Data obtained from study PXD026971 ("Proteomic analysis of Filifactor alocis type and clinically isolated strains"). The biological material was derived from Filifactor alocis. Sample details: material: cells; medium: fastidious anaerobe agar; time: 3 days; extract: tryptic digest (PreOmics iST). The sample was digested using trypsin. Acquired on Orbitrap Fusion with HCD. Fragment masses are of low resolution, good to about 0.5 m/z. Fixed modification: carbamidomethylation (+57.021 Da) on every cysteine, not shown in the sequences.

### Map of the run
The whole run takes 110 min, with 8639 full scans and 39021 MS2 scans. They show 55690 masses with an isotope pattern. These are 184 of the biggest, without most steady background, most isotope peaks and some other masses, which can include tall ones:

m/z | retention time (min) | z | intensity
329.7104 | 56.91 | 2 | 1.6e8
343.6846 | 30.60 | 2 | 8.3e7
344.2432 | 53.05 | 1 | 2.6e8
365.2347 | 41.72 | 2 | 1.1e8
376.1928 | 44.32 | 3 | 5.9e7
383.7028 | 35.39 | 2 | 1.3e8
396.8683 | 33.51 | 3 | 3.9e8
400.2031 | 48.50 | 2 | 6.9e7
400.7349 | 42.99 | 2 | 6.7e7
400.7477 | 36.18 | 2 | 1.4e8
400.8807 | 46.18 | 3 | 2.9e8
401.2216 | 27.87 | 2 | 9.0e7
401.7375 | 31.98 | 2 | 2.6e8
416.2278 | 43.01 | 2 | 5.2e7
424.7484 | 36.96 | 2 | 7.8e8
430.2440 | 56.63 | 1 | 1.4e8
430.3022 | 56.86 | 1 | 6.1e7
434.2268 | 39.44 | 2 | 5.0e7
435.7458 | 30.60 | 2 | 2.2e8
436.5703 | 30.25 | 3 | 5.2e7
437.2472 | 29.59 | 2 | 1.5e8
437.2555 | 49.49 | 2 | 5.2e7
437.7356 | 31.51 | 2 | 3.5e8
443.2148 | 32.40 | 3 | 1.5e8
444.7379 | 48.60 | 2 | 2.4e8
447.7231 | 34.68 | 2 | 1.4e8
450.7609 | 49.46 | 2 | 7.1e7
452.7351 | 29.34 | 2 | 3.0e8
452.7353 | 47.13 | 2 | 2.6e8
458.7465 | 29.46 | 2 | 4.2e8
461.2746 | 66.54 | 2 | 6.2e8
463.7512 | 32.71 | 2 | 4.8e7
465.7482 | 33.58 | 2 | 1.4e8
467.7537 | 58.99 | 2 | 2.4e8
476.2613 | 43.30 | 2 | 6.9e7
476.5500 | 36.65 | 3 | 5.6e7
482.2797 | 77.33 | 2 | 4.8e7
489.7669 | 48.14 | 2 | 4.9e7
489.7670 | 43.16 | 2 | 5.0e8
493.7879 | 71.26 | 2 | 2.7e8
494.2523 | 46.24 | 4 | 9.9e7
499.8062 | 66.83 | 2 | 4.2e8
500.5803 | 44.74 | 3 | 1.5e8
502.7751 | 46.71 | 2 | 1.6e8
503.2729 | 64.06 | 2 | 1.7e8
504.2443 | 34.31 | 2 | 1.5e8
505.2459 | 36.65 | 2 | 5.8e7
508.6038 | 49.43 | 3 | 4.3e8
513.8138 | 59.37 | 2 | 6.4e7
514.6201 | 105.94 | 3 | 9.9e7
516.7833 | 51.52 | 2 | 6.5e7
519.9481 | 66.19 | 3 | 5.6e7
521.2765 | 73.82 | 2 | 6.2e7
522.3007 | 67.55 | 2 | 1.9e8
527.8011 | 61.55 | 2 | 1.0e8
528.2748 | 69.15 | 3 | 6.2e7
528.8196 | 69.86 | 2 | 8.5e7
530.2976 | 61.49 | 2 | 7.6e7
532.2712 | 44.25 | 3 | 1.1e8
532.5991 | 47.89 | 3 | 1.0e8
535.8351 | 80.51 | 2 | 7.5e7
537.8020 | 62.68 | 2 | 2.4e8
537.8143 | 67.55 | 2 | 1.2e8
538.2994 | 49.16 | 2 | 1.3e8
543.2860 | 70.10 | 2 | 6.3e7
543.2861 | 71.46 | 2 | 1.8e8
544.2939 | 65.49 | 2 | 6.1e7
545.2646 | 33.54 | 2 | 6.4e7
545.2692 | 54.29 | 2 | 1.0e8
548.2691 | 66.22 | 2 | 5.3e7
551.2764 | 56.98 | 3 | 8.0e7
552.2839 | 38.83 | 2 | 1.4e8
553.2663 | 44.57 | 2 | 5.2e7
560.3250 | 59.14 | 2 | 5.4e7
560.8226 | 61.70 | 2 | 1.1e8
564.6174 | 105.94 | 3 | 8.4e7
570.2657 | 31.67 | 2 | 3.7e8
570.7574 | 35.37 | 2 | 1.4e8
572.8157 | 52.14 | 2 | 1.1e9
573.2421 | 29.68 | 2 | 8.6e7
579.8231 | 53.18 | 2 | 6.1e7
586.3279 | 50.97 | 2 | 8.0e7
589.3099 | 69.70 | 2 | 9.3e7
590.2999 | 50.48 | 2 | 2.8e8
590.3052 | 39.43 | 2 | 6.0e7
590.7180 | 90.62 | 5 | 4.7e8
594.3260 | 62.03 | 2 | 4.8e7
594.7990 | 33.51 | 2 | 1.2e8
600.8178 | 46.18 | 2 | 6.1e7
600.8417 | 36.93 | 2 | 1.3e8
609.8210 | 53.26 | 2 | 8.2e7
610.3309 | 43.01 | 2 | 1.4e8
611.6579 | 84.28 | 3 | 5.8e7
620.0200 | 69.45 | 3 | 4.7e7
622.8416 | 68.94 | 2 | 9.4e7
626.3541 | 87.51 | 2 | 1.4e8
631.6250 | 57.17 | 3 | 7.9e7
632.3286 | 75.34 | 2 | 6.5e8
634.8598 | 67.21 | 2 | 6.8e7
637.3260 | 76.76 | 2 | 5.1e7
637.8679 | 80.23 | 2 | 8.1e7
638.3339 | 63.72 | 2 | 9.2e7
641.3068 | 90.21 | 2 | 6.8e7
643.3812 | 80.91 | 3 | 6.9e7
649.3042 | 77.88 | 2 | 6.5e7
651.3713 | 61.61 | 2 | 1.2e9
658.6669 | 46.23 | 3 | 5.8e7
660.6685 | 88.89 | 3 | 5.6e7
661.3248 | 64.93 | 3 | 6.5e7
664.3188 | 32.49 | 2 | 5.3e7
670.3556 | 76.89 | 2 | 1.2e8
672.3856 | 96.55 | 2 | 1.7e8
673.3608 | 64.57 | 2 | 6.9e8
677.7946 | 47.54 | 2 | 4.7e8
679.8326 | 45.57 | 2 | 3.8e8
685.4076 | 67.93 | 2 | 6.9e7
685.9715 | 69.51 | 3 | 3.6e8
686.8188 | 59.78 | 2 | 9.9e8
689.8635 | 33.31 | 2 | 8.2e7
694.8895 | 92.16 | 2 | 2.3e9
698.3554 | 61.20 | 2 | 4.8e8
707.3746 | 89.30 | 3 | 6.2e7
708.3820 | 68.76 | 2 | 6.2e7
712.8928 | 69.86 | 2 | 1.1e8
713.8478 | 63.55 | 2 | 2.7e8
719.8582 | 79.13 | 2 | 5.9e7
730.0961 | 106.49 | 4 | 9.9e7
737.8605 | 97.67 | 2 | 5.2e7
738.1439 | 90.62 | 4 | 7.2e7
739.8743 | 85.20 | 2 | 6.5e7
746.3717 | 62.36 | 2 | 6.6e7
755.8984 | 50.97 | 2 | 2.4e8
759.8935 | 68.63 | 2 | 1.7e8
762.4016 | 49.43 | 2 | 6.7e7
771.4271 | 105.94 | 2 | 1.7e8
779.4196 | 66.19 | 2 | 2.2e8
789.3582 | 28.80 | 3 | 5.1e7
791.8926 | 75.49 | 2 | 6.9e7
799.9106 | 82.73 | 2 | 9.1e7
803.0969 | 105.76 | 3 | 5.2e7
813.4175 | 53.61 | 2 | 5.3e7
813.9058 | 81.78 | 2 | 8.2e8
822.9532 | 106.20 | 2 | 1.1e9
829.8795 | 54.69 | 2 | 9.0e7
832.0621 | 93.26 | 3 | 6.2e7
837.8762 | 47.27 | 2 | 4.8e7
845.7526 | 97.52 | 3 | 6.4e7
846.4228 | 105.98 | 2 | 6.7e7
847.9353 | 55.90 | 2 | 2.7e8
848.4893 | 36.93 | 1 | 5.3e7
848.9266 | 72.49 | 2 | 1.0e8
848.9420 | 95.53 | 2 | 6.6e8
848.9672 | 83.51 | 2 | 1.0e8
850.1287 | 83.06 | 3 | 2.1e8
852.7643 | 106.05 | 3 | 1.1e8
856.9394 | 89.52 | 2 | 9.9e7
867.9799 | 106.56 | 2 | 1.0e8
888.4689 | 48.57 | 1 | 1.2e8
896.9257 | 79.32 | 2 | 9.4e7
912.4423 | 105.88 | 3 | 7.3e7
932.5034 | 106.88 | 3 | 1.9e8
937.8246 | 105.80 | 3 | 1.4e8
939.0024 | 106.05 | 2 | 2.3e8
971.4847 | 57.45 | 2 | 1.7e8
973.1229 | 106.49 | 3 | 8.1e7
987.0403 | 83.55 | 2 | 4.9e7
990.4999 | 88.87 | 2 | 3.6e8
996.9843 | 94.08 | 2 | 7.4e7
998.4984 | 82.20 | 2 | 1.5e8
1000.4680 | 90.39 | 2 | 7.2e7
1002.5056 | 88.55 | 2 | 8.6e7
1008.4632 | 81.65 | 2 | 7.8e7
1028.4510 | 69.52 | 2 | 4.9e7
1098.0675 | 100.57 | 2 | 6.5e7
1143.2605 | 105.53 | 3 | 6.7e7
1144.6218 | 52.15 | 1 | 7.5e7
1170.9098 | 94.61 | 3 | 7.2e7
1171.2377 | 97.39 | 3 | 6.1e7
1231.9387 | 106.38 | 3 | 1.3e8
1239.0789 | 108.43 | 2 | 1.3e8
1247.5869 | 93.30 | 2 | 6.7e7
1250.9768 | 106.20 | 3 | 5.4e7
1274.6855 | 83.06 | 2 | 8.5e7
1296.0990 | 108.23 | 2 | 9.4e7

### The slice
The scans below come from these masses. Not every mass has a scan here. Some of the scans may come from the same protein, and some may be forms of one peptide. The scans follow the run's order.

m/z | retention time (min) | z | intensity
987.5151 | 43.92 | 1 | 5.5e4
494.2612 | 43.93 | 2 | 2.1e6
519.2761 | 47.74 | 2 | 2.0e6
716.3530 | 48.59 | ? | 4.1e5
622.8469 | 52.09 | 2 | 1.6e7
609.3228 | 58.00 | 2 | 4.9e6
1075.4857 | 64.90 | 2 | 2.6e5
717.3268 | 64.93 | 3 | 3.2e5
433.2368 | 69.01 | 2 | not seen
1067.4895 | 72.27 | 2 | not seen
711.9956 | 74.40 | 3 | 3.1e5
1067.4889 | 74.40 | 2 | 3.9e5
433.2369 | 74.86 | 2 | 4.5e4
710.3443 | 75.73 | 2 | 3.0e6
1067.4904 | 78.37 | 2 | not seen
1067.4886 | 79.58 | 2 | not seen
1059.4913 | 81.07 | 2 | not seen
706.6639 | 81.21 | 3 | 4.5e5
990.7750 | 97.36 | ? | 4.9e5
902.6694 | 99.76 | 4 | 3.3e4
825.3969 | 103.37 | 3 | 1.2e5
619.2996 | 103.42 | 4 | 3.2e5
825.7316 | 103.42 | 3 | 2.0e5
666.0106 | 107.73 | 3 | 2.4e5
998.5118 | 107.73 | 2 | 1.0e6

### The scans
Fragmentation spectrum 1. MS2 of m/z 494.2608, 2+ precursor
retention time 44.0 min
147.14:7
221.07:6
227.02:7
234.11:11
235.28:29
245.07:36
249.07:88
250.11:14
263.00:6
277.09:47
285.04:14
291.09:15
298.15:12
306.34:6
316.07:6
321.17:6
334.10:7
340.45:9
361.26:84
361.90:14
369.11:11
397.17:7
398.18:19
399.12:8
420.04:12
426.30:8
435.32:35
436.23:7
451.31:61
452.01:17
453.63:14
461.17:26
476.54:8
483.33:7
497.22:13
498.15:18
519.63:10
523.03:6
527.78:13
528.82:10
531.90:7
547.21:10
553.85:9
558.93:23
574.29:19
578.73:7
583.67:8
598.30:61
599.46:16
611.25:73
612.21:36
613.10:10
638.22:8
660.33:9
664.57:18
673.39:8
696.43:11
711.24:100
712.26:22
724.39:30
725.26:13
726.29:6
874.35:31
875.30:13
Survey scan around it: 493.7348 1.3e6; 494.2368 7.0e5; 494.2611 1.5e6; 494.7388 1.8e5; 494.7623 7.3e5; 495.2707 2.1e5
Proposed sequence: IYLYGGSSK
Probability: 99%
Source protein: Type IV pilus assembly protein PilM (HMPREF0389_00416, D6GS60)
Peak identities: 147.14 y1, 234.11 y2, 249.07 a2, 277.09 b2, 321.17 y3, 435.32 y5, 436.23 y5 M+1, 598.30 y6, 599.46 y6 M+1, 711.24 y7, 712.26 y7 M+1, 874.35 y8, 875.30 y8 M+1

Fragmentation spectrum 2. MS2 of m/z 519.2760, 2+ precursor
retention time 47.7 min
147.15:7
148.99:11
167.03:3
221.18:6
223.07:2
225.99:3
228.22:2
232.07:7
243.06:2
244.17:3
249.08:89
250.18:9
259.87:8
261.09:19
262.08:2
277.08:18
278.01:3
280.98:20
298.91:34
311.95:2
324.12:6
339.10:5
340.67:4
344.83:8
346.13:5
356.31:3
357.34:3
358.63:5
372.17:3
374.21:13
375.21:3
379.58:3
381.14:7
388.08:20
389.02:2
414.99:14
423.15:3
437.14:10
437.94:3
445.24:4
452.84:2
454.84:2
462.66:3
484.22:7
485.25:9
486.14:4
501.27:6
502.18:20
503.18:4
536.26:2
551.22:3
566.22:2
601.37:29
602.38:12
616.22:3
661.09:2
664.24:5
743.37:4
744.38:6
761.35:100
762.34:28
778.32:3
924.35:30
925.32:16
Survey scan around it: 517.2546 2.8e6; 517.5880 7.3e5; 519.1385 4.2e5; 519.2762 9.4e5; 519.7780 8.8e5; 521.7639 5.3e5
Proposed sequence: LYCVQLNK
Probability: 99%
Source protein: Type IV pilus assembly protein PilM (HMPREF0389_00416, D6GS60)
Peak identities: 147.15 y1, 243.06 y2-H2O, 244.17 y2-NH3, 249.08 a2, 261.09 y2, 277.08 b2, 374.21 y3, 375.21 y3 M+1, 381.14 y6++, 437.14 b3, 462.66 y7++, 484.22 y4-H2O, 485.25 y4-NH3, 486.14 y4-NH3 M+1, 502.18 y4, 503.18 y4 M+1, 536.26 b4, 601.37 y5, 602.38 y5 M+1, 664.24 b5, 743.37 y6-H2O, 744.38 y6-NH3, 761.35 y6, 762.34 y6 M+1, 924.35 y7, 925.32 y7 M+1

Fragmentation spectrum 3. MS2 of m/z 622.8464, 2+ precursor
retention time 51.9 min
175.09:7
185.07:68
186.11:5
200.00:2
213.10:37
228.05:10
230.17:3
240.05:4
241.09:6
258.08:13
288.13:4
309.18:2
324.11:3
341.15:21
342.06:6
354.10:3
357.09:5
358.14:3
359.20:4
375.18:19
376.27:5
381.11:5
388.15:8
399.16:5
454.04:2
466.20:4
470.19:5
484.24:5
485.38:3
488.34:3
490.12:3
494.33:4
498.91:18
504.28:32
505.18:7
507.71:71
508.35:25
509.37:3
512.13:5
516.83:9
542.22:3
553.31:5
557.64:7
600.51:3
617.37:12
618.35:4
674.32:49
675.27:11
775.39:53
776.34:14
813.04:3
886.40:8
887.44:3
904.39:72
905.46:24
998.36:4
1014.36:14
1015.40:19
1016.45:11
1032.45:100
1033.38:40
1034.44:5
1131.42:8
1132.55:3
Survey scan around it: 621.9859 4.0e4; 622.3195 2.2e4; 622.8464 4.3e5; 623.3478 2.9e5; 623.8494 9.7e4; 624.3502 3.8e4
Proposed sequence: IVQETGIESLR
Probability: 99%
Source protein: Type IV pilus assembly protein PilM (HMPREF0389_00416, D6GS60)
Peak identities: 175.09 y1, 185.07 a2, 213.10 b2, 288.13 y2, 309.18 y5++, 324.11 b3-NH3, 341.15 b3, 357.09 y3-H2O, 375.18 y3, 376.27 y3 M+1, 388.15 y7++, 470.19 b4, 504.28 y4, 505.18 y4 M+1, 507.71 y9-H2O++, 516.83 y9++, 553.31 b5-H2O, 617.37 y5, 618.35 y5 M+1, 674.32 y6, 675.27 y6 M+1, 775.39 y7, 776.34 y7 M+1, 886.40 y8-H2O, 904.39 y8, 905.46 y8 M+1, 1015.40 y9-NH3, 1016.45 y9-NH3 M+1, 1032.45 y9, 1033.38 y9 M+1

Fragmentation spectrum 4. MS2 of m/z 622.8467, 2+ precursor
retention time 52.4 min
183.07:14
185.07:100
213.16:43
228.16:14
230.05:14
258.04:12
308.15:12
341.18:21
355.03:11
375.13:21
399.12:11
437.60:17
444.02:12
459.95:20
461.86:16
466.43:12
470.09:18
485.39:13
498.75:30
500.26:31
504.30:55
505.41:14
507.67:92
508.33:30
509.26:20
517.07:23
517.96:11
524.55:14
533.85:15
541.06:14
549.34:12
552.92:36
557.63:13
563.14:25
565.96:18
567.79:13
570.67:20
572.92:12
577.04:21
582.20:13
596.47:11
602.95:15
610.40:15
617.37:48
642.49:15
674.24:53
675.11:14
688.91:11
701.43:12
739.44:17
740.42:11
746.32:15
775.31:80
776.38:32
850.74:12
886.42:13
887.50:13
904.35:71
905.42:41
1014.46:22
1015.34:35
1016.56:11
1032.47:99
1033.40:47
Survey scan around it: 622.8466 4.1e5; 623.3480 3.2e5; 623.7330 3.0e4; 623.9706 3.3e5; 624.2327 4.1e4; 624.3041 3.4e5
Same precursor as scan 3 and at about the same time. Shared peaks include scan 3's b4, y3, y4, y5, y6, y7, y8 and y9.
Proposed sequence: IVQETGIESLR
Probability: 99%
Source protein: Type IV pilus assembly protein PilM (HMPREF0389_00416, D6GS60)
Peak identities: 185.07 a2, 213.16 b2, 341.18 b3, 375.13 y3, 470.09 b4, 504.30 y4, 505.41 y4 M+1, 610.40 b6-H2O, 617.37 y5, 674.24 y6, 675.11 y6 M+1, 775.31 y7, 776.38 y7 M+1, 886.42 y8-H2O, 904.35 y8, 905.42 y8 M+1, 1014.46 y9-H2O, 1032.47 y9, 1033.40 y9 M+1

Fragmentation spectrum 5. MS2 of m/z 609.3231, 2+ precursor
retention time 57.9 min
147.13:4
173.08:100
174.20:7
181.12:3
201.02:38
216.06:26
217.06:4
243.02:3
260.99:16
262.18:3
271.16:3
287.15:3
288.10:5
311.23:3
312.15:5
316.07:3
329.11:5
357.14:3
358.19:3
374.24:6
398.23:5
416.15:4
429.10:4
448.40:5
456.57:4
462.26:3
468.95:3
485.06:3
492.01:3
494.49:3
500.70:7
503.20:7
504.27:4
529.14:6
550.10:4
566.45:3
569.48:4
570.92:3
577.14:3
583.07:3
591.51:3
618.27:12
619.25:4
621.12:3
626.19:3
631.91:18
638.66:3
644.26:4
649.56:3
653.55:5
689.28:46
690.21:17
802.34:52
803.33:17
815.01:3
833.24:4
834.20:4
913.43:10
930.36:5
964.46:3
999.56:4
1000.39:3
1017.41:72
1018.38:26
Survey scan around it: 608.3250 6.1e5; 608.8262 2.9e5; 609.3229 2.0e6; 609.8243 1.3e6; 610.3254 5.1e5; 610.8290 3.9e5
Proposed sequence: SISQLADEINK
Probability: 99%
Source protein: Type IV pilus assembly protein PilM (HMPREF0389_00416, D6GS60)
Peak identities: 147.13 y1, 173.08 a2, 201.02 b2, 243.02 y2-H2O, 260.99 y2, 288.10 b3, 357.14 y3-NH3, 374.24 y3, 416.15 b4, 503.20 y4, 529.14 b5, 618.27 y5, 619.25 y5 M+1, 689.28 y6, 690.21 y6 M+1, 802.34 y7, 803.33 y7 M+1, 913.43 y8-NH3, 930.36 y8, 1017.41 y9, 1018.38 y9 M+1

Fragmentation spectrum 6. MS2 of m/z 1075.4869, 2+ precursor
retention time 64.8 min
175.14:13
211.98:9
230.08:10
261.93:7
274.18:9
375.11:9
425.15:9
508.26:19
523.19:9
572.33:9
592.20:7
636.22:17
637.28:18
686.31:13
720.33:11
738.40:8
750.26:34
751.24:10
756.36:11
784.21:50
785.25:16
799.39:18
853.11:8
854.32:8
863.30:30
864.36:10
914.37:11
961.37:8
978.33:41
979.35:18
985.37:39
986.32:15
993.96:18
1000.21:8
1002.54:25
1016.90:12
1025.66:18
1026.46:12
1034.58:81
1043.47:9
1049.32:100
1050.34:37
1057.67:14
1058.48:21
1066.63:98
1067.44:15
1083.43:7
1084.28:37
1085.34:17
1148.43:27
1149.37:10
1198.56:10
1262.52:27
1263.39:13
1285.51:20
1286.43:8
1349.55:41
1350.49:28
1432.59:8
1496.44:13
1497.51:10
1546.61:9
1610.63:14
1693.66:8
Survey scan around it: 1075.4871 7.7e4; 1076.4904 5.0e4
Proposed sequence: QTYM[Oxidation]NFSNVADLNQSM[Oxidation]VR
Probability: 99%
Source protein: Type IV pilus assembly protein PilM (HMPREF0389_00416, D6GS60)
Peak identities: 175.14 y1, 211.98 b2-H2O, 230.08 b2, 274.18 y2, 375.11 b3-H2O, 508.26 y4, 523.19 b4-NH3, 636.22 y5, 637.28 b5-NH3, 750.26 y6, 751.24 y6 M+1, 784.21 b6-NH3, 785.25 b6-NH3 M+1, 863.30 y7, 864.36 y7 M+1, 961.37 y8-NH3 or y16++, 978.33 y8, 979.35 y8 M+1, 985.37 b8-NH3, 986.32 b8-NH3 M+1, 1049.32 y9, 1050.34 y9 M+1, 1066.63 precursor-H2O++, 1083.43 b9-H2O, 1084.28 b9-NH3, 1085.34 b9-NH3 M+1, 1148.43 y10, 1149.37 y10 M+1, 1262.52 y11, 1263.39 y11 M+1, 1349.55 y12, 1350.49 y12 M+1, 1610.63 y14

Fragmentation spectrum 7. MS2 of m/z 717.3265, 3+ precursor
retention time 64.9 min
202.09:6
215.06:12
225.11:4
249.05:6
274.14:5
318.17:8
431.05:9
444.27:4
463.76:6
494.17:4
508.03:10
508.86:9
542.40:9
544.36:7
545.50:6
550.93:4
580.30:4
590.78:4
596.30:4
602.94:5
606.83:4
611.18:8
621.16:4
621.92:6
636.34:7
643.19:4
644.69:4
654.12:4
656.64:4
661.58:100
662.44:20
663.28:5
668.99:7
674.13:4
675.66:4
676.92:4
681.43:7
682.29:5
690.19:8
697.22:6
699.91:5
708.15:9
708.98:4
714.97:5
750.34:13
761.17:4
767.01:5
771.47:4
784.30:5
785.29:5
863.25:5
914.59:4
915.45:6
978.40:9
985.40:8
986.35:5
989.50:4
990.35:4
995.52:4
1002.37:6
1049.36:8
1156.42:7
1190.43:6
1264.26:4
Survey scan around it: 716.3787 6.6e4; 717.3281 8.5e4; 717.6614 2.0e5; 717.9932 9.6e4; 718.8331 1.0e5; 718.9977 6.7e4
The same neutral mass as scan 6, in a different charge state and at about the same time. The peaks in common include that scan's y2, y4, y6, y7, y8 and y9.
Proposed sequence: QTYM[Oxidation]NFSNVADLNQSM[Oxidation]VR
Probability: 99%
Source protein: Type IV pilus assembly protein PilM (HMPREF0389_00416, D6GS60)
Peak identities: 202.09 a2, 274.14 y2, 508.03 y4, 542.40 b9-H2O++, 654.12 b5, 750.34 y6, 784.30 b6-NH3, 863.25 y7, 978.40 y8, 985.40 b8-NH3, 986.35 b8-NH3 M+1, 1002.37 b8, 1049.36 y9

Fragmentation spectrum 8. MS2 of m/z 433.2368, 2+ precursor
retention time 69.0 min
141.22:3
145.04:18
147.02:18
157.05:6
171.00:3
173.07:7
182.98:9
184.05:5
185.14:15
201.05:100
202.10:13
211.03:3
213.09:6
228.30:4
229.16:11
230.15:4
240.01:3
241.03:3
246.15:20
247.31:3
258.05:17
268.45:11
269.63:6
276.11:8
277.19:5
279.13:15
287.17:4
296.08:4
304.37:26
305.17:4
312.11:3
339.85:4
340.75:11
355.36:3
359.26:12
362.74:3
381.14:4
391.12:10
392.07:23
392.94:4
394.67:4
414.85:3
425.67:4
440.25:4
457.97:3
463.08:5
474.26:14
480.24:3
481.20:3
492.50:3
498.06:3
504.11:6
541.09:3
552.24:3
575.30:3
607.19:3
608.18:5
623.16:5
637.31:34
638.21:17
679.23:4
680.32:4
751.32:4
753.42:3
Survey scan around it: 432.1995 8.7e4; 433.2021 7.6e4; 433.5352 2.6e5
Proposed sequence: DLYDIVK
Probability: 99%
Source protein: Type IV pilus assembly protein PilM (HMPREF0389_00416, D6GS60)
Peak identities: 147.02 y1, 201.05 a2, 211.03 b2-H2O, 229.16 b2 or y2-NH3, 246.15 y2, 359.26 y3, 392.07 b3, 392.94 b3 M+1, 474.26 y4, 637.31 y5, 638.21 y5 M+1

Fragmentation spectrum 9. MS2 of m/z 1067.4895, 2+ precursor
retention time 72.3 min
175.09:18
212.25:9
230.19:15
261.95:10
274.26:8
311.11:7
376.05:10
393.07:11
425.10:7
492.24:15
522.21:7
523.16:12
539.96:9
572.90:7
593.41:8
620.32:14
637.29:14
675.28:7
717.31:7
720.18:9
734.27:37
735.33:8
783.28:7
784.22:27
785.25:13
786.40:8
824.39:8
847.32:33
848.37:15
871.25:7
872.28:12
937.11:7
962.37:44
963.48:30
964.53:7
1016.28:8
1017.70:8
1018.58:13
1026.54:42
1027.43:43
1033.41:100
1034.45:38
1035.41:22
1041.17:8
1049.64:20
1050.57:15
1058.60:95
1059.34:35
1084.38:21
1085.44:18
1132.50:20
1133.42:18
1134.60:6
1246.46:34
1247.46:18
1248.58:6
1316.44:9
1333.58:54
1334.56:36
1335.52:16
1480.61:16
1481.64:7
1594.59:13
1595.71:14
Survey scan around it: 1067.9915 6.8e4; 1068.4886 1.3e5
Compared with scan 7, this peptide measures about 15.99 Da lighter. Shared peaks include that scan's y2. Moved by the same mass: that scan's y4 to 492.24, y6 to 734.27, y7 to 847.32, y8 to 962.37, y9 to 1033.41.
Proposed sequence: QTYM[Oxidation]NFSNVADLNQSMVR
Probability: 99%
Source protein: Type IV pilus assembly protein PilM (HMPREF0389_00416, D6GS60)
Peak identities: 175.09 y1, 230.19 b2, 274.26 y2, 376.05 b3-NH3, 393.07 b3, 492.24 y4, 522.21 b4-H2O, 523.16 b4-NH3, 620.32 y5, 717.31 y6-NH3, 734.27 y6, 735.33 y6 M+1, 783.28 b6-H2O, 784.22 b6-NH3, 785.25 b6-NH3 M+1, 847.32 y7, 848.37 y7 M+1, 871.25 b7-NH3, 962.37 y8, 963.48 y8 M+1, 1033.41 y9, 1034.45 y9 M+1, 1058.60 precursor-H2O++, 1059.34 precursor-NH3++, 1084.38 b9-NH3, 1132.50 y10, 1133.42 y10 M+1, 1246.46 y11, 1247.46 y11 M+1, 1316.44 y12-NH3, 1333.58 y12, 1334.56 y12 M+1, 1480.61 y13, 1481.64 y13 M+1, 1594.59 y14, 1595.71 y14 M+1

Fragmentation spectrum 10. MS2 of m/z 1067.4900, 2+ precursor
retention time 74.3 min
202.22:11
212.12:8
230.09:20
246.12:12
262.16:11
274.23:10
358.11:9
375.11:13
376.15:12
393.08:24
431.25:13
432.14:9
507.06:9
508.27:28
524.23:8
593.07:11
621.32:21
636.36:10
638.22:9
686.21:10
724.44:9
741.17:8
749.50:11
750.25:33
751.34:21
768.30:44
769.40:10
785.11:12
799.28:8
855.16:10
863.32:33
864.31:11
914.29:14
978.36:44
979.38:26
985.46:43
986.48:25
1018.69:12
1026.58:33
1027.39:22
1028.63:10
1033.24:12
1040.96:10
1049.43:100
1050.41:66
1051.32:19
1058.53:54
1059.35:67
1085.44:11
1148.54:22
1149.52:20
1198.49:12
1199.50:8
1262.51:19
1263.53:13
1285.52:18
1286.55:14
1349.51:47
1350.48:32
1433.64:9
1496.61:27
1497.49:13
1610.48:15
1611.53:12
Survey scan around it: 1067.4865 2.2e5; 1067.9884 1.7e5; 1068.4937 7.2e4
Same precursor as scan 9, but 2 min later. A modification may sit on another residue here, which would move the fragments between the two sites. Recurring here: scan 9's b2, b3 and y2.
Proposed sequence: QTYMNFSNVADLNQSM[Oxidation]VR
Probability: 99%
Source protein: Type IV pilus assembly protein PilM (HMPREF0389_00416, D6GS60)
Peak identities: 212.12 b2-H2O, 230.09 b2, 274.23 y2, 375.11 b3-H2O, 393.08 b3, 507.06 b4-NH3, 508.27 y4, 524.23 b4, 636.36 y5, 638.22 b5, 750.25 y6, 768.30 b6-NH3, 769.40 b6-NH3 M+1, 785.11 b6, 855.16 b7-NH3, 863.32 y7, 864.31 y7 M+1, 978.36 y8, 979.38 y8 M+1, 1049.43 y9, 1050.41 y9 M+1, 1058.53 precursor-H2O++, 1059.35 precursor-NH3++, 1085.44 b9, 1148.54 y10, 1262.51 y11, 1263.53 y11 M+1, 1349.51 y12, 1350.48 y12 M+1, 1496.61 y13, 1497.49 y13 M+1

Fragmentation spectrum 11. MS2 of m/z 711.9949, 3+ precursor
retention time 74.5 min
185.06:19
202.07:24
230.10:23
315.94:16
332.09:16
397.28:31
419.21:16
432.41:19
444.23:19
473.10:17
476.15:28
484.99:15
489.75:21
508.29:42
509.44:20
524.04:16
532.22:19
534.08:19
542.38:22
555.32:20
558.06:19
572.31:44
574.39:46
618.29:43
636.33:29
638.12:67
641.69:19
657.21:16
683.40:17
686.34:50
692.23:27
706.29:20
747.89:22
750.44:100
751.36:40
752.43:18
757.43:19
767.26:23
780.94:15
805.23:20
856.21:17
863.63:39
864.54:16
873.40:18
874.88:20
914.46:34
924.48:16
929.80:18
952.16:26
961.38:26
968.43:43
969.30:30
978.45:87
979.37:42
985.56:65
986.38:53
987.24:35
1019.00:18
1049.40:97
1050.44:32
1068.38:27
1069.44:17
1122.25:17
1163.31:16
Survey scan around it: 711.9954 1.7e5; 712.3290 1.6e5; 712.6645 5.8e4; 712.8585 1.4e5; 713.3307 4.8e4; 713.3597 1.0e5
The same neutral mass as scan 10, at another charge and at about the same time. The peaks in common include that scan's b4, b5, y4, y5, y6, y7, y8 and y9.
Proposed sequence: QTYMNFSNVADLNQSM[Oxidation]VR
Probability: 99%
Source protein: Type IV pilus assembly protein PilM (HMPREF0389_00416, D6GS60)
Peak identities: 202.07 a2, 230.10 b2, 432.41 y7++, 489.75 y8++, 508.29 y4, 524.04 b4, 636.33 y5, 638.12 b5, 706.29 precursor-H2O+++, 750.44 y6, 751.36 y6 M+1, 767.26 b6-H2O, 863.63 y7, 864.54 y7 M+1, 961.38 y8-NH3, 968.43 b8-H2O, 969.30 b8-H2O M+1, 978.45 y8, 979.37 y8 M+1, 1049.40 y9, 1050.44 y9 M+1

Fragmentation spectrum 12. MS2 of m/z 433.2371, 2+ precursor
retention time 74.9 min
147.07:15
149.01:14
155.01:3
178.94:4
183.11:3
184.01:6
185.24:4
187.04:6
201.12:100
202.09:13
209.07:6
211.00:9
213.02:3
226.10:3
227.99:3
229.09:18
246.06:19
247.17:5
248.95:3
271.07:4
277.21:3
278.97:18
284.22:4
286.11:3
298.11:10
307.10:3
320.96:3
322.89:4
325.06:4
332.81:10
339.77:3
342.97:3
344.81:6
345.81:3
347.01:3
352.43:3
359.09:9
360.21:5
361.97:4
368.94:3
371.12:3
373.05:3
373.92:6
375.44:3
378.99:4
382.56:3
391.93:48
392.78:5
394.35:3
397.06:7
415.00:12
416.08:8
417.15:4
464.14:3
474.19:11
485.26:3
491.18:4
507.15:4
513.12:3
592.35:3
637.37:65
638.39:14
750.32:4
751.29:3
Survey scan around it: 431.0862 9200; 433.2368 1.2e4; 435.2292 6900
The same precursor as scan 8, but 6 min later. Shared peaks include scan 8's b3, y1, y2, y3, y4 and y5.
Proposed sequence: DLYDIVK
Probability: 99%
Source protein: Type IV pilus assembly protein PilM (HMPREF0389_00416, D6GS60)
Peak identities: 147.07 y1, 201.12 a2, 211.00 b2-H2O, 229.09 b2, 246.06 y2, 359.09 y3, 391.93 b3, 392.78 b3 M+1, 474.19 y4, 507.15 b4, 637.37 y5, 638.39 y5 M+1, 750.32 y6

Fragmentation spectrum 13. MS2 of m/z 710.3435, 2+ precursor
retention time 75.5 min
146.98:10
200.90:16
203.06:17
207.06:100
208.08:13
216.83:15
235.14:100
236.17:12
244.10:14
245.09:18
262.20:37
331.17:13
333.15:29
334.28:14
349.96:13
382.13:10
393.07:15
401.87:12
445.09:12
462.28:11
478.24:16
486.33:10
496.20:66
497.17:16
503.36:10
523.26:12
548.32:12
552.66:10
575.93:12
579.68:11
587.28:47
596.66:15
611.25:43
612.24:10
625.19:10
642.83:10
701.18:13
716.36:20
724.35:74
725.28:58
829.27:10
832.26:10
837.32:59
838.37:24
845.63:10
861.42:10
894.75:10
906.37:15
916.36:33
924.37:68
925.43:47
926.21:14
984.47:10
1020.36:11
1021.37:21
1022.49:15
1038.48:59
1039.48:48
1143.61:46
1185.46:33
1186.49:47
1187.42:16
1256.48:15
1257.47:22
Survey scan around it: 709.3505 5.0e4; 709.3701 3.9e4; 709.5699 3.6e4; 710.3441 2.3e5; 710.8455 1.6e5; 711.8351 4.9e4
Proposed sequence: YAFNSIIDYGEK
Probability: 99%
Source protein: Type IV pilus assembly protein PilM (HMPREF0389_00416, D6GS60)
Peak identities: 146.98 y1, 207.06 a2, 235.14 b2, 333.15 y3, 382.13 b3, 478.24 y4-H2O or b4-H2O, 496.20 y4 or b4, 611.25 y5, 612.24 y5 M+1, 701.18 precursor-H2O++, 724.35 y6, 837.32 y7, 838.37 y7 M+1, 906.37 b8-H2O, 924.37 y8 or b8, 1038.48 y9, 1039.48 y9 M+1, 1185.46 y10, 1256.48 b11-NH3 or y11

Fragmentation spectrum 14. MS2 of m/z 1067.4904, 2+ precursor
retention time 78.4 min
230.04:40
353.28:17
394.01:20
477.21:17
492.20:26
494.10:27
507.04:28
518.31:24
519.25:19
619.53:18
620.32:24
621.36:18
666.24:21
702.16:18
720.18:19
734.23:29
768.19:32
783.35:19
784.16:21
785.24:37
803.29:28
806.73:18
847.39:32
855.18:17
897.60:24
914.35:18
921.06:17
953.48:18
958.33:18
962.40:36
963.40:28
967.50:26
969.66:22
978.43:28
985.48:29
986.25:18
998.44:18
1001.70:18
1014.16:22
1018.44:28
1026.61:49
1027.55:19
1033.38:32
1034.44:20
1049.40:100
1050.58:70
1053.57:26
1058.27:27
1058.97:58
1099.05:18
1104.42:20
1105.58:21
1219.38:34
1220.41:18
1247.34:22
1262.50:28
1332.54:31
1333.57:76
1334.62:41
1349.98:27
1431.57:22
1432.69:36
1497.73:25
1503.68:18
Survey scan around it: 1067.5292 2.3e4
Same precursor as scan 9, but 6 min later. Shared peaks include scan 9's b2, y4, y5, y6, y7, y8, y9 and y12.
Proposed sequence: QTYM[Oxidation]NFSNVADLNQSMVR
Probability: 85%
Source protein: Type IV pilus assembly protein PilM (HMPREF0389_00416, D6GS60)
Peak identities: 230.04 b2, 492.20 y4, 620.32 y5, 734.23 y6, 784.16 b6-NH3, 847.39 y7, 962.40 y8, 963.40 y8 M+1, 1033.38 y9, 1034.44 y9 M+1, 1058.27 precursor-H2O++, 1333.57 y12, 1334.62 y12 M+1

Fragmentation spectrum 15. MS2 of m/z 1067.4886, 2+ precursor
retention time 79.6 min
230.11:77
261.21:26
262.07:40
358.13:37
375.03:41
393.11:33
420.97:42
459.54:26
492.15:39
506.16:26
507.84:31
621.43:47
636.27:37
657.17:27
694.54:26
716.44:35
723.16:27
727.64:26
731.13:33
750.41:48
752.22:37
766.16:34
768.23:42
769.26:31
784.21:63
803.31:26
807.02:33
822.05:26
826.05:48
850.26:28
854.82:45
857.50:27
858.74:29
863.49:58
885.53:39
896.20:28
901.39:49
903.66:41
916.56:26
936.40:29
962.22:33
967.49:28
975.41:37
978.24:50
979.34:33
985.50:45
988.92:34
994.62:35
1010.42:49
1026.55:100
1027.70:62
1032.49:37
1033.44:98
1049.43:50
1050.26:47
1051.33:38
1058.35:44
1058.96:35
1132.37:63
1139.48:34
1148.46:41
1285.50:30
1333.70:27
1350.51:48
Same neutral mass as scan 11, in a different charge state, but 5 min later. Recurring here: that scan's b2, y5, y6, y7, y8 and y9.
Proposed sequence: QTYMNFSNVADLNQSM[Oxidation]VR
Probability: 99%
Source protein: Type IV pilus assembly protein PilM (HMPREF0389_00416, D6GS60)
Peak identities: 230.11 b2, 375.03 b3-H2O, 393.11 b3, 420.97 y3, 506.16 b4-H2O, 636.27 y5, 750.41 y6, 768.23 b6-NH3, 863.49 y7, 978.24 y8, 979.34 y8 M+1, 1049.43 y9, 1058.35 precursor-H2O++, 1148.46 y10

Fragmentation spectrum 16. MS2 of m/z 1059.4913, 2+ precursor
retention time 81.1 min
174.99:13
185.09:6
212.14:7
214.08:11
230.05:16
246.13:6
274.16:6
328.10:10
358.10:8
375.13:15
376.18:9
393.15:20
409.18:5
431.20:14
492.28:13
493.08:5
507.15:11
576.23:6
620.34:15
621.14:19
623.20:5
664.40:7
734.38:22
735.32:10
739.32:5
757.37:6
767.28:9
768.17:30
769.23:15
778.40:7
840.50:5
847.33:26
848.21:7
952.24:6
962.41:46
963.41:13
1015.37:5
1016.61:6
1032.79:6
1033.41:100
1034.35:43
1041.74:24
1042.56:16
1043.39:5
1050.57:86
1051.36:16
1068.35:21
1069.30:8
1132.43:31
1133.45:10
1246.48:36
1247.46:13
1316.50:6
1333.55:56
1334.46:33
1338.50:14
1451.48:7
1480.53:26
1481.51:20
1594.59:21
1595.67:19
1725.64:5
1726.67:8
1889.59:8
Relative to scan 15, this peptide measures about 15.99 Da lighter. The peaks in common include scan 15's b2 and b3. Shifted by that mass: scan 15's y5 to 620.34, y6 to 734.38, y7 to 847.33, y8 to 962.41, y9 to 1033.41.
Proposed sequence: QTYMNFSNVADLNQSMVR
Probability: 99%
Source protein: Type IV pilus assembly protein PilM (HMPREF0389_00416, D6GS60)
Peak identities: 174.99 y1, 212.14 b2-H2O, 230.05 b2, 274.16 y2, 375.13 b3-H2O, 393.15 b3, 492.28 y4, 493.08 y4 M+1, 507.15 b4-NH3, 620.34 y5, 621.14 b5-NH3, 734.38 y6, 735.32 y6 M+1, 757.37 a6, 767.28 b6-H2O, 768.17 b6-NH3, 769.23 b6-NH3 M+1, 847.33 y7, 848.21 y7 M+1, 962.41 y8, 963.41 y8 M+1, 1015.37 y9-H2O, 1033.41 y9, 1034.35 y9 M+1, 1050.57 precursor-H2O++, 1068.35 b9-NH3, 1069.30 b9-NH3 M+1, 1132.43 y10, 1133.45 y10 M+1, 1246.48 y11, 1247.46 y11 M+1, 1316.50 y12-NH3, 1333.55 y12, 1334.46 y12 M+1, 1480.53 y13 or b13-H2O, 1594.59 y14, 1595.67 y14 M+1, 1725.64 y15

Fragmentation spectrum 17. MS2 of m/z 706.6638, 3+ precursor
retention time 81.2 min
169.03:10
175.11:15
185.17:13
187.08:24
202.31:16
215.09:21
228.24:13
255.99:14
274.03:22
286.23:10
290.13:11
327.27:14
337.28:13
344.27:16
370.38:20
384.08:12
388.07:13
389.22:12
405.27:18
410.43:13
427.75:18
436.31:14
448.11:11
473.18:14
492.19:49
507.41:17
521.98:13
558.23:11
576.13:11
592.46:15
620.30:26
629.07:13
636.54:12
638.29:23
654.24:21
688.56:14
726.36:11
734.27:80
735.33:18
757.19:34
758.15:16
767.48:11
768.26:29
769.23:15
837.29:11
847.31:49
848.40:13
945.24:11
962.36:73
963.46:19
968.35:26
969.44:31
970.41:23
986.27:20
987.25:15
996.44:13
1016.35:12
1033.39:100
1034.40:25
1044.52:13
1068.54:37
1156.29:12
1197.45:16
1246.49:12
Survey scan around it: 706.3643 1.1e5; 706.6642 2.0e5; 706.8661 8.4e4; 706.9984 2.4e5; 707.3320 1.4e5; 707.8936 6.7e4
Same neutral mass as scan 16, in a different charge state and at about the same time. Shared peaks include that scan's y2, y4, y5, y6, y7, y8, y9 and y11.
Proposed sequence: QTYMNFSNVADLNQSMVR
Probability: 99%
Source protein: Type IV pilus assembly protein PilM (HMPREF0389_00416, D6GS60)
Peak identities: 175.11 y1, 274.03 y2, 388.07 y3-NH3, 405.27 y3, 492.19 y4, 620.30 y5, 638.29 b5, 734.27 y6, 735.33 y6 M+1, 847.31 y7, 848.40 y7 M+1, 962.36 y8, 963.46 y8 M+1, 968.35 b8-H2O, 986.27 b8, 987.25 b8 M+1, 1016.35 y9-NH3, 1033.39 y9, 1034.40 y9 M+1, 1246.49 y11

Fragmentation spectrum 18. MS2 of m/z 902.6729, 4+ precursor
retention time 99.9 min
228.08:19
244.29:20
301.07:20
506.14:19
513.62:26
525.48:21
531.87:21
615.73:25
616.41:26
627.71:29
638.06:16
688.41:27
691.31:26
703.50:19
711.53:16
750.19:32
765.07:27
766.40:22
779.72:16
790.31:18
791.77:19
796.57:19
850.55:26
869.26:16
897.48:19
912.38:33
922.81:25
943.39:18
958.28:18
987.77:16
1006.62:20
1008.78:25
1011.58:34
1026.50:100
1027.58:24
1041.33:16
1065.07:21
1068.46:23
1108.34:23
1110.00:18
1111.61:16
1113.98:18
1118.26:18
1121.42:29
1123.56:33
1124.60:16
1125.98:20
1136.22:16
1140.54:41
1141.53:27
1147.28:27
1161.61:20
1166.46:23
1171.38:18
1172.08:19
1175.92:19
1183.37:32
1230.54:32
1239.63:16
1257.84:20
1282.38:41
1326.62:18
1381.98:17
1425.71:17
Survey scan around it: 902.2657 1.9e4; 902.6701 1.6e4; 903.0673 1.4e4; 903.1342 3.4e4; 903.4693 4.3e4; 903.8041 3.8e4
Proposed sequence: unidentified

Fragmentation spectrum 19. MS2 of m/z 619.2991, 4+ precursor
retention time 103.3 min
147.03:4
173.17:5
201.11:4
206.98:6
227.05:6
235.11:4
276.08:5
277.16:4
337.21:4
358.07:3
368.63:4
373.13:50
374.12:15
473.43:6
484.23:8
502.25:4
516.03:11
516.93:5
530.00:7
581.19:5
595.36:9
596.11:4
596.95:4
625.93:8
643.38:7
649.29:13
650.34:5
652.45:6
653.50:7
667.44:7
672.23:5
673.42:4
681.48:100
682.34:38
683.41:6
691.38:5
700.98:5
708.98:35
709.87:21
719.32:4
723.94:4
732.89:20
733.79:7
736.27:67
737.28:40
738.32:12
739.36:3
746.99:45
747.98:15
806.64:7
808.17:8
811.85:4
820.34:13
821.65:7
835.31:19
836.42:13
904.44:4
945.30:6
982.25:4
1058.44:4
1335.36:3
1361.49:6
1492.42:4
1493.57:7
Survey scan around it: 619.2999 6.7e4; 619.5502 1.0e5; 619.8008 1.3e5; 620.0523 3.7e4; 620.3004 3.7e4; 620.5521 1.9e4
Proposed sequence: LSLDEIHHIMDGMFVSFEPEK
Probability: 99%
Source protein: Type IV pilus assembly protein PilM (HMPREF0389_00416, D6GS60)
Peak identities: 147.03 y1, 201.11 b2, 276.08 y2, 368.63 y6++, 373.13 y3, 374.12 y3 M+1, 484.23 y4-H2O, 502.25 y4, 595.36 b10++, 649.29 y5, 650.34 y5 M+1, 672.23 b12-H2O++, 681.48 b12++, 708.98 y12++, 719.32 y6-NH3, 736.27 y6, 737.28 y6 M+1, 746.99 b13++, 820.34 b14++, 835.31 y7, 836.42 y7 M+1, 904.44 b16-H2O++, 945.30 b8, 1058.44 b9, 1361.49 b12

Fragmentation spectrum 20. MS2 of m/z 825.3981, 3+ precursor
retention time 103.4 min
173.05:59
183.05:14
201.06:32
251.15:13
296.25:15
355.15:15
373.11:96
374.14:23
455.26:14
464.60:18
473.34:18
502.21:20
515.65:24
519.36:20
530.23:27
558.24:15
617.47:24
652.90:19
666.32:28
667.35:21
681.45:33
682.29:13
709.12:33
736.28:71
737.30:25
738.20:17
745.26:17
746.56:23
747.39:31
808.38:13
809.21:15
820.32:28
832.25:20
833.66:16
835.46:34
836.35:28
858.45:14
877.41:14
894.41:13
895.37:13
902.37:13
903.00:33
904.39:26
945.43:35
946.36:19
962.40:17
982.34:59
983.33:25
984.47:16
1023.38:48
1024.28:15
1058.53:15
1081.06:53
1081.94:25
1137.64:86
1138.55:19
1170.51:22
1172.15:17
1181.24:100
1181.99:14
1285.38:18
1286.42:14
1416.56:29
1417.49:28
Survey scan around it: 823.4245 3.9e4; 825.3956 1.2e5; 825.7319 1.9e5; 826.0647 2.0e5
Same neutral mass as scan 19, in a different charge state and at about the same time. The peaks in common include that scan's b9, b12++, b14++, y3, y4, y6, y7 and y12++.
Proposed sequence: LSLDEIHHIMDGMFVSFEPEK
Probability: 99%
Source protein: Type IV pilus assembly protein PilM (HMPREF0389_00416, D6GS60)
Peak identities: 173.05 a2, 183.05 b2-H2O, 201.06 b2, 355.15 y3-H2O, 373.11 y3, 374.14 y3 M+1, 473.34 b8++, 502.21 y4, 530.23 a5 or b9++, 558.24 b5, 652.90 b11++, 681.45 b12++, 709.12 y12++, 736.28 y6, 737.30 y6 M+1, 808.38 b7, 820.32 b14++, 835.46 y7, 902.37 y15++, 904.39 b16-H2O++, 945.43 b8, 946.36 b8 M+1, 982.34 y8, 983.33 y8 M+1, 1023.38 y17++, 1058.53 b9, 1081.06 y18++, 1137.64 y19++, 1170.51 y10, 1172.15 y20-H2O++, 1181.24 y20++, 1285.38 y11, 1286.42 y11 M+1, 1416.56 y12, 1417.49 y12 M+1

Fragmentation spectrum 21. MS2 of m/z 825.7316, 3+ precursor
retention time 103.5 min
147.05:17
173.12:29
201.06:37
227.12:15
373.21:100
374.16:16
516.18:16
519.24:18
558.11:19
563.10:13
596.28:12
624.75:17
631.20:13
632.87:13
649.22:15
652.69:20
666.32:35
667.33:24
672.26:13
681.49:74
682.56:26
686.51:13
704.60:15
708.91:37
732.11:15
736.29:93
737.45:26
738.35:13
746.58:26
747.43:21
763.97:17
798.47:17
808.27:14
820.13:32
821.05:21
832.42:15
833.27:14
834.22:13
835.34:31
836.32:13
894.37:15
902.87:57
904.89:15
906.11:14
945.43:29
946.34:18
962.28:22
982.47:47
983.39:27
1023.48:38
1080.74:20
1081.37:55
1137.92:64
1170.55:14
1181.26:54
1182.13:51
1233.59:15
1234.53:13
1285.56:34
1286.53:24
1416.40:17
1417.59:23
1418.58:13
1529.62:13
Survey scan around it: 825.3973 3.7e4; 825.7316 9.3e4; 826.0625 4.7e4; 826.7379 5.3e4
Proposed sequence: LSLDEIHHIMDGMFVSFEPEK picked at isotope +1
Probability: 99%
Source protein: Type IV pilus assembly protein PilM (HMPREF0389_00416, D6GS60)
Peak identities: 147.05 y1, 173.12 a2, 201.06 b2, 373.21 y3, 374.16 y3 M+1, 558.11 b5, 631.20 y5-H2O, 649.22 y5, 652.69 b11++, 672.26 b12-H2O++, 681.49 b12++, 708.91 y12++, 736.29 y6, 737.45 y6 M+1, 808.27 b7, 835.34 y7, 836.32 y7 M+1, 902.87 y15++, 945.43 b8, 946.34 b8 M+1, 982.47 y8, 983.39 y8 M+1, 1023.48 y17++, 1081.37 y18++, 1137.92 y19++, 1170.55 y10, 1181.26 y20++, 1285.56 y11, 1286.53 y11 M+1, 1529.62 y13

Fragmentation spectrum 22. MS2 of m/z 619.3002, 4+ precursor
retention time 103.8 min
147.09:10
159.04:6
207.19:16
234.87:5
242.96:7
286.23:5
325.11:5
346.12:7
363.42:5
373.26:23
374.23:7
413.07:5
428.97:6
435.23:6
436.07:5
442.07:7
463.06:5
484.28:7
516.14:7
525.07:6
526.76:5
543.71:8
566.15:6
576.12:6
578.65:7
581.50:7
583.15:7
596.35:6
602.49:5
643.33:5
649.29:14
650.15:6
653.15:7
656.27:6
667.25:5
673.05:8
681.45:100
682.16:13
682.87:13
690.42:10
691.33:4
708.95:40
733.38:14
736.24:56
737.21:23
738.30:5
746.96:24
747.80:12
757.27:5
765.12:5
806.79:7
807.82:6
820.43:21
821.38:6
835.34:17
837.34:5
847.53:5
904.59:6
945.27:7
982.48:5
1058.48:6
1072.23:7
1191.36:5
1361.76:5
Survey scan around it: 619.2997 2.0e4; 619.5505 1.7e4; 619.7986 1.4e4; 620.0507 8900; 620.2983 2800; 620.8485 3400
The same neutral mass as scan 20, in a different charge state and at about the same time. The peaks in common include that scan's b9, b12++, b14++, y3, y6, y7, y8 and y12++.
Proposed sequence: LSLDEIHHIMDGMFVSFEPEK
Probability: 99%
Source protein: Type IV pilus assembly protein PilM (HMPREF0389_00416, D6GS60)
Peak identities: 147.09 y1, 286.23 a3, 325.11 y5++, 373.26 y3, 374.23 y3 M+1, 484.28 y4-H2O, 649.29 y5, 650.15 y5 M+1, 681.45 b12++, 682.87 y17+++, 708.95 y12++, 736.24 y6, 737.21 y6 M+1, 746.96 b13++, 820.43 b14++, 835.34 y7, 982.48 y8, 1058.48 b9

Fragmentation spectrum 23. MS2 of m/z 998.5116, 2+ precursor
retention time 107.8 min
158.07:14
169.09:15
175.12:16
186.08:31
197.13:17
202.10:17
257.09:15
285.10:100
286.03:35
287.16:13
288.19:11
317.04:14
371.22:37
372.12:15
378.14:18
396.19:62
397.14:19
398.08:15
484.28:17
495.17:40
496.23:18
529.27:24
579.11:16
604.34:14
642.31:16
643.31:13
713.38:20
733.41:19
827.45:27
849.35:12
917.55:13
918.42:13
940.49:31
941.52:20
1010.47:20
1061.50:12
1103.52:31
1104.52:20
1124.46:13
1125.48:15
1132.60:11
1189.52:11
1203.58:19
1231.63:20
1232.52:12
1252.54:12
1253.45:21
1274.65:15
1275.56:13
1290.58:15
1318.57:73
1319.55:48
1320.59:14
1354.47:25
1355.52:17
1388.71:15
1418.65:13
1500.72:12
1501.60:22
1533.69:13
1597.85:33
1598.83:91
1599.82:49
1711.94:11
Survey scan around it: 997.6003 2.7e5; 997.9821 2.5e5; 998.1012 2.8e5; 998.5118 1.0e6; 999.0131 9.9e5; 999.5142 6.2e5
Proposed sequence: NSDFDVSQYLNALGAIIR
Probability: 99%
Source protein: Type IV pilus assembly protein PilM (HMPREF0389_00416, D6GS60)
Peak identities: 158.07 y1-NH3, 175.12 y1, 202.10 b2, 317.04 b3, 529.27 y5, 579.11 b5, 642.31 y6, 713.38 y7, 827.45 y8, 940.49 y9, 1103.52 y10, 1104.52 y10 M+1, 1231.63 y11, 1232.52 y11 M+1, 1318.57 y12, 1319.55 y12 M+1, 1354.47 b12, 1355.52 b12 M+1

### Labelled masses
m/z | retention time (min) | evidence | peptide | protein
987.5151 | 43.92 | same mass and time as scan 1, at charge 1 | IYLYGGSSK | Type IV pilus assembly protein PilM (D6GS60)
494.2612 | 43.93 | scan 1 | IYLYGGSSK | Type IV pilus assembly protein PilM (D6GS60)
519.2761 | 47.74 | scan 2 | LYCVQLNK | Type IV pilus assembly protein PilM (D6GS60)
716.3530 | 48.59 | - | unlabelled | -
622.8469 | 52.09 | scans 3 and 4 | IVQETGIESLR | Type IV pilus assembly protein PilM (D6GS60)
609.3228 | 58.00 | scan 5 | SISQLADEINK | Type IV pilus assembly protein PilM (D6GS60)
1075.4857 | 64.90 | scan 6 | QTYM[Oxidation]NFSNVADLNQSM[Oxidation]VR | Type IV pilus assembly protein PilM (D6GS60)
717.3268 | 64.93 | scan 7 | QTYM[Oxidation]NFSNVADLNQSM[Oxidation]VR | Type IV pilus assembly protein PilM (D6GS60)
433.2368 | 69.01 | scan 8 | DLYDIVK | Type IV pilus assembly protein PilM (D6GS60)
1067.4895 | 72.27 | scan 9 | QTYM[Oxidation]NFSNVADLNQSMVR | Type IV pilus assembly protein PilM (D6GS60)
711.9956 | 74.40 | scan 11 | QTYMNFSNVADLNQSM[Oxidation]VR | Type IV pilus assembly protein PilM (D6GS60)
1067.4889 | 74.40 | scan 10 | QTYMNFSNVADLNQSM[Oxidation]VR | Type IV pilus assembly protein PilM (D6GS60)
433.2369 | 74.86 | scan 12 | DLYDIVK | Type IV pilus assembly protein PilM (D6GS60)
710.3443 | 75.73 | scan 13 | YAFNSIIDYGEK | Type IV pilus assembly protein PilM (D6GS60)
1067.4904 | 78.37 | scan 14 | QTYM[Oxidation]NFSNVADLNQSMVR | Type IV pilus assembly protein PilM (D6GS60)
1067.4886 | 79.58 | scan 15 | QTYMNFSNVADLNQSM[Oxidation]VR | Type IV pilus assembly protein PilM (D6GS60)
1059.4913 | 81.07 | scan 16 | QTYMNFSNVADLNQSMVR | Type IV pilus assembly protein PilM (D6GS60)
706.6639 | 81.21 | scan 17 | QTYMNFSNVADLNQSMVR | Type IV pilus assembly protein PilM (D6GS60)
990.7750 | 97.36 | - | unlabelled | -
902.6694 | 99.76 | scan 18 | unlabelled | -
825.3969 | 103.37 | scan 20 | LSLDEIHHIMDGMFVSFEPEK | Type IV pilus assembly protein PilM (D6GS60)
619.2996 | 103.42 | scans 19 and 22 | LSLDEIHHIMDGMFVSFEPEK | Type IV pilus assembly protein PilM (D6GS60)
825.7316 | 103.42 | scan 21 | LSLDEIHHIMDGMFVSFEPEK picked at isotope +1 | Type IV pilus assembly protein PilM (D6GS60)
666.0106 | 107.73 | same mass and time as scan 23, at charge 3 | NSDFDVSQYLNALGAIIR | Type IV pilus assembly protein PilM (D6GS60)
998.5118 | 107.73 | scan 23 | NSDFDVSQYLNALGAIIR | Type IV pilus assembly protein PilM (D6GS60)

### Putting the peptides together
- Scans 1, 2, 3, 4, 5, 6, 7, 8, 9, 10, 11, 12, 13, 14, 15, 16, 17, 19, 20, 21, 22 and 23: 9 peptides of Type IV pilus assembly protein PilM (HMPREF0389_00416, D6GS60). These scans cover residues 250-268, 277-297, 354-393, 410-418 and 440-465 of its 466 residues.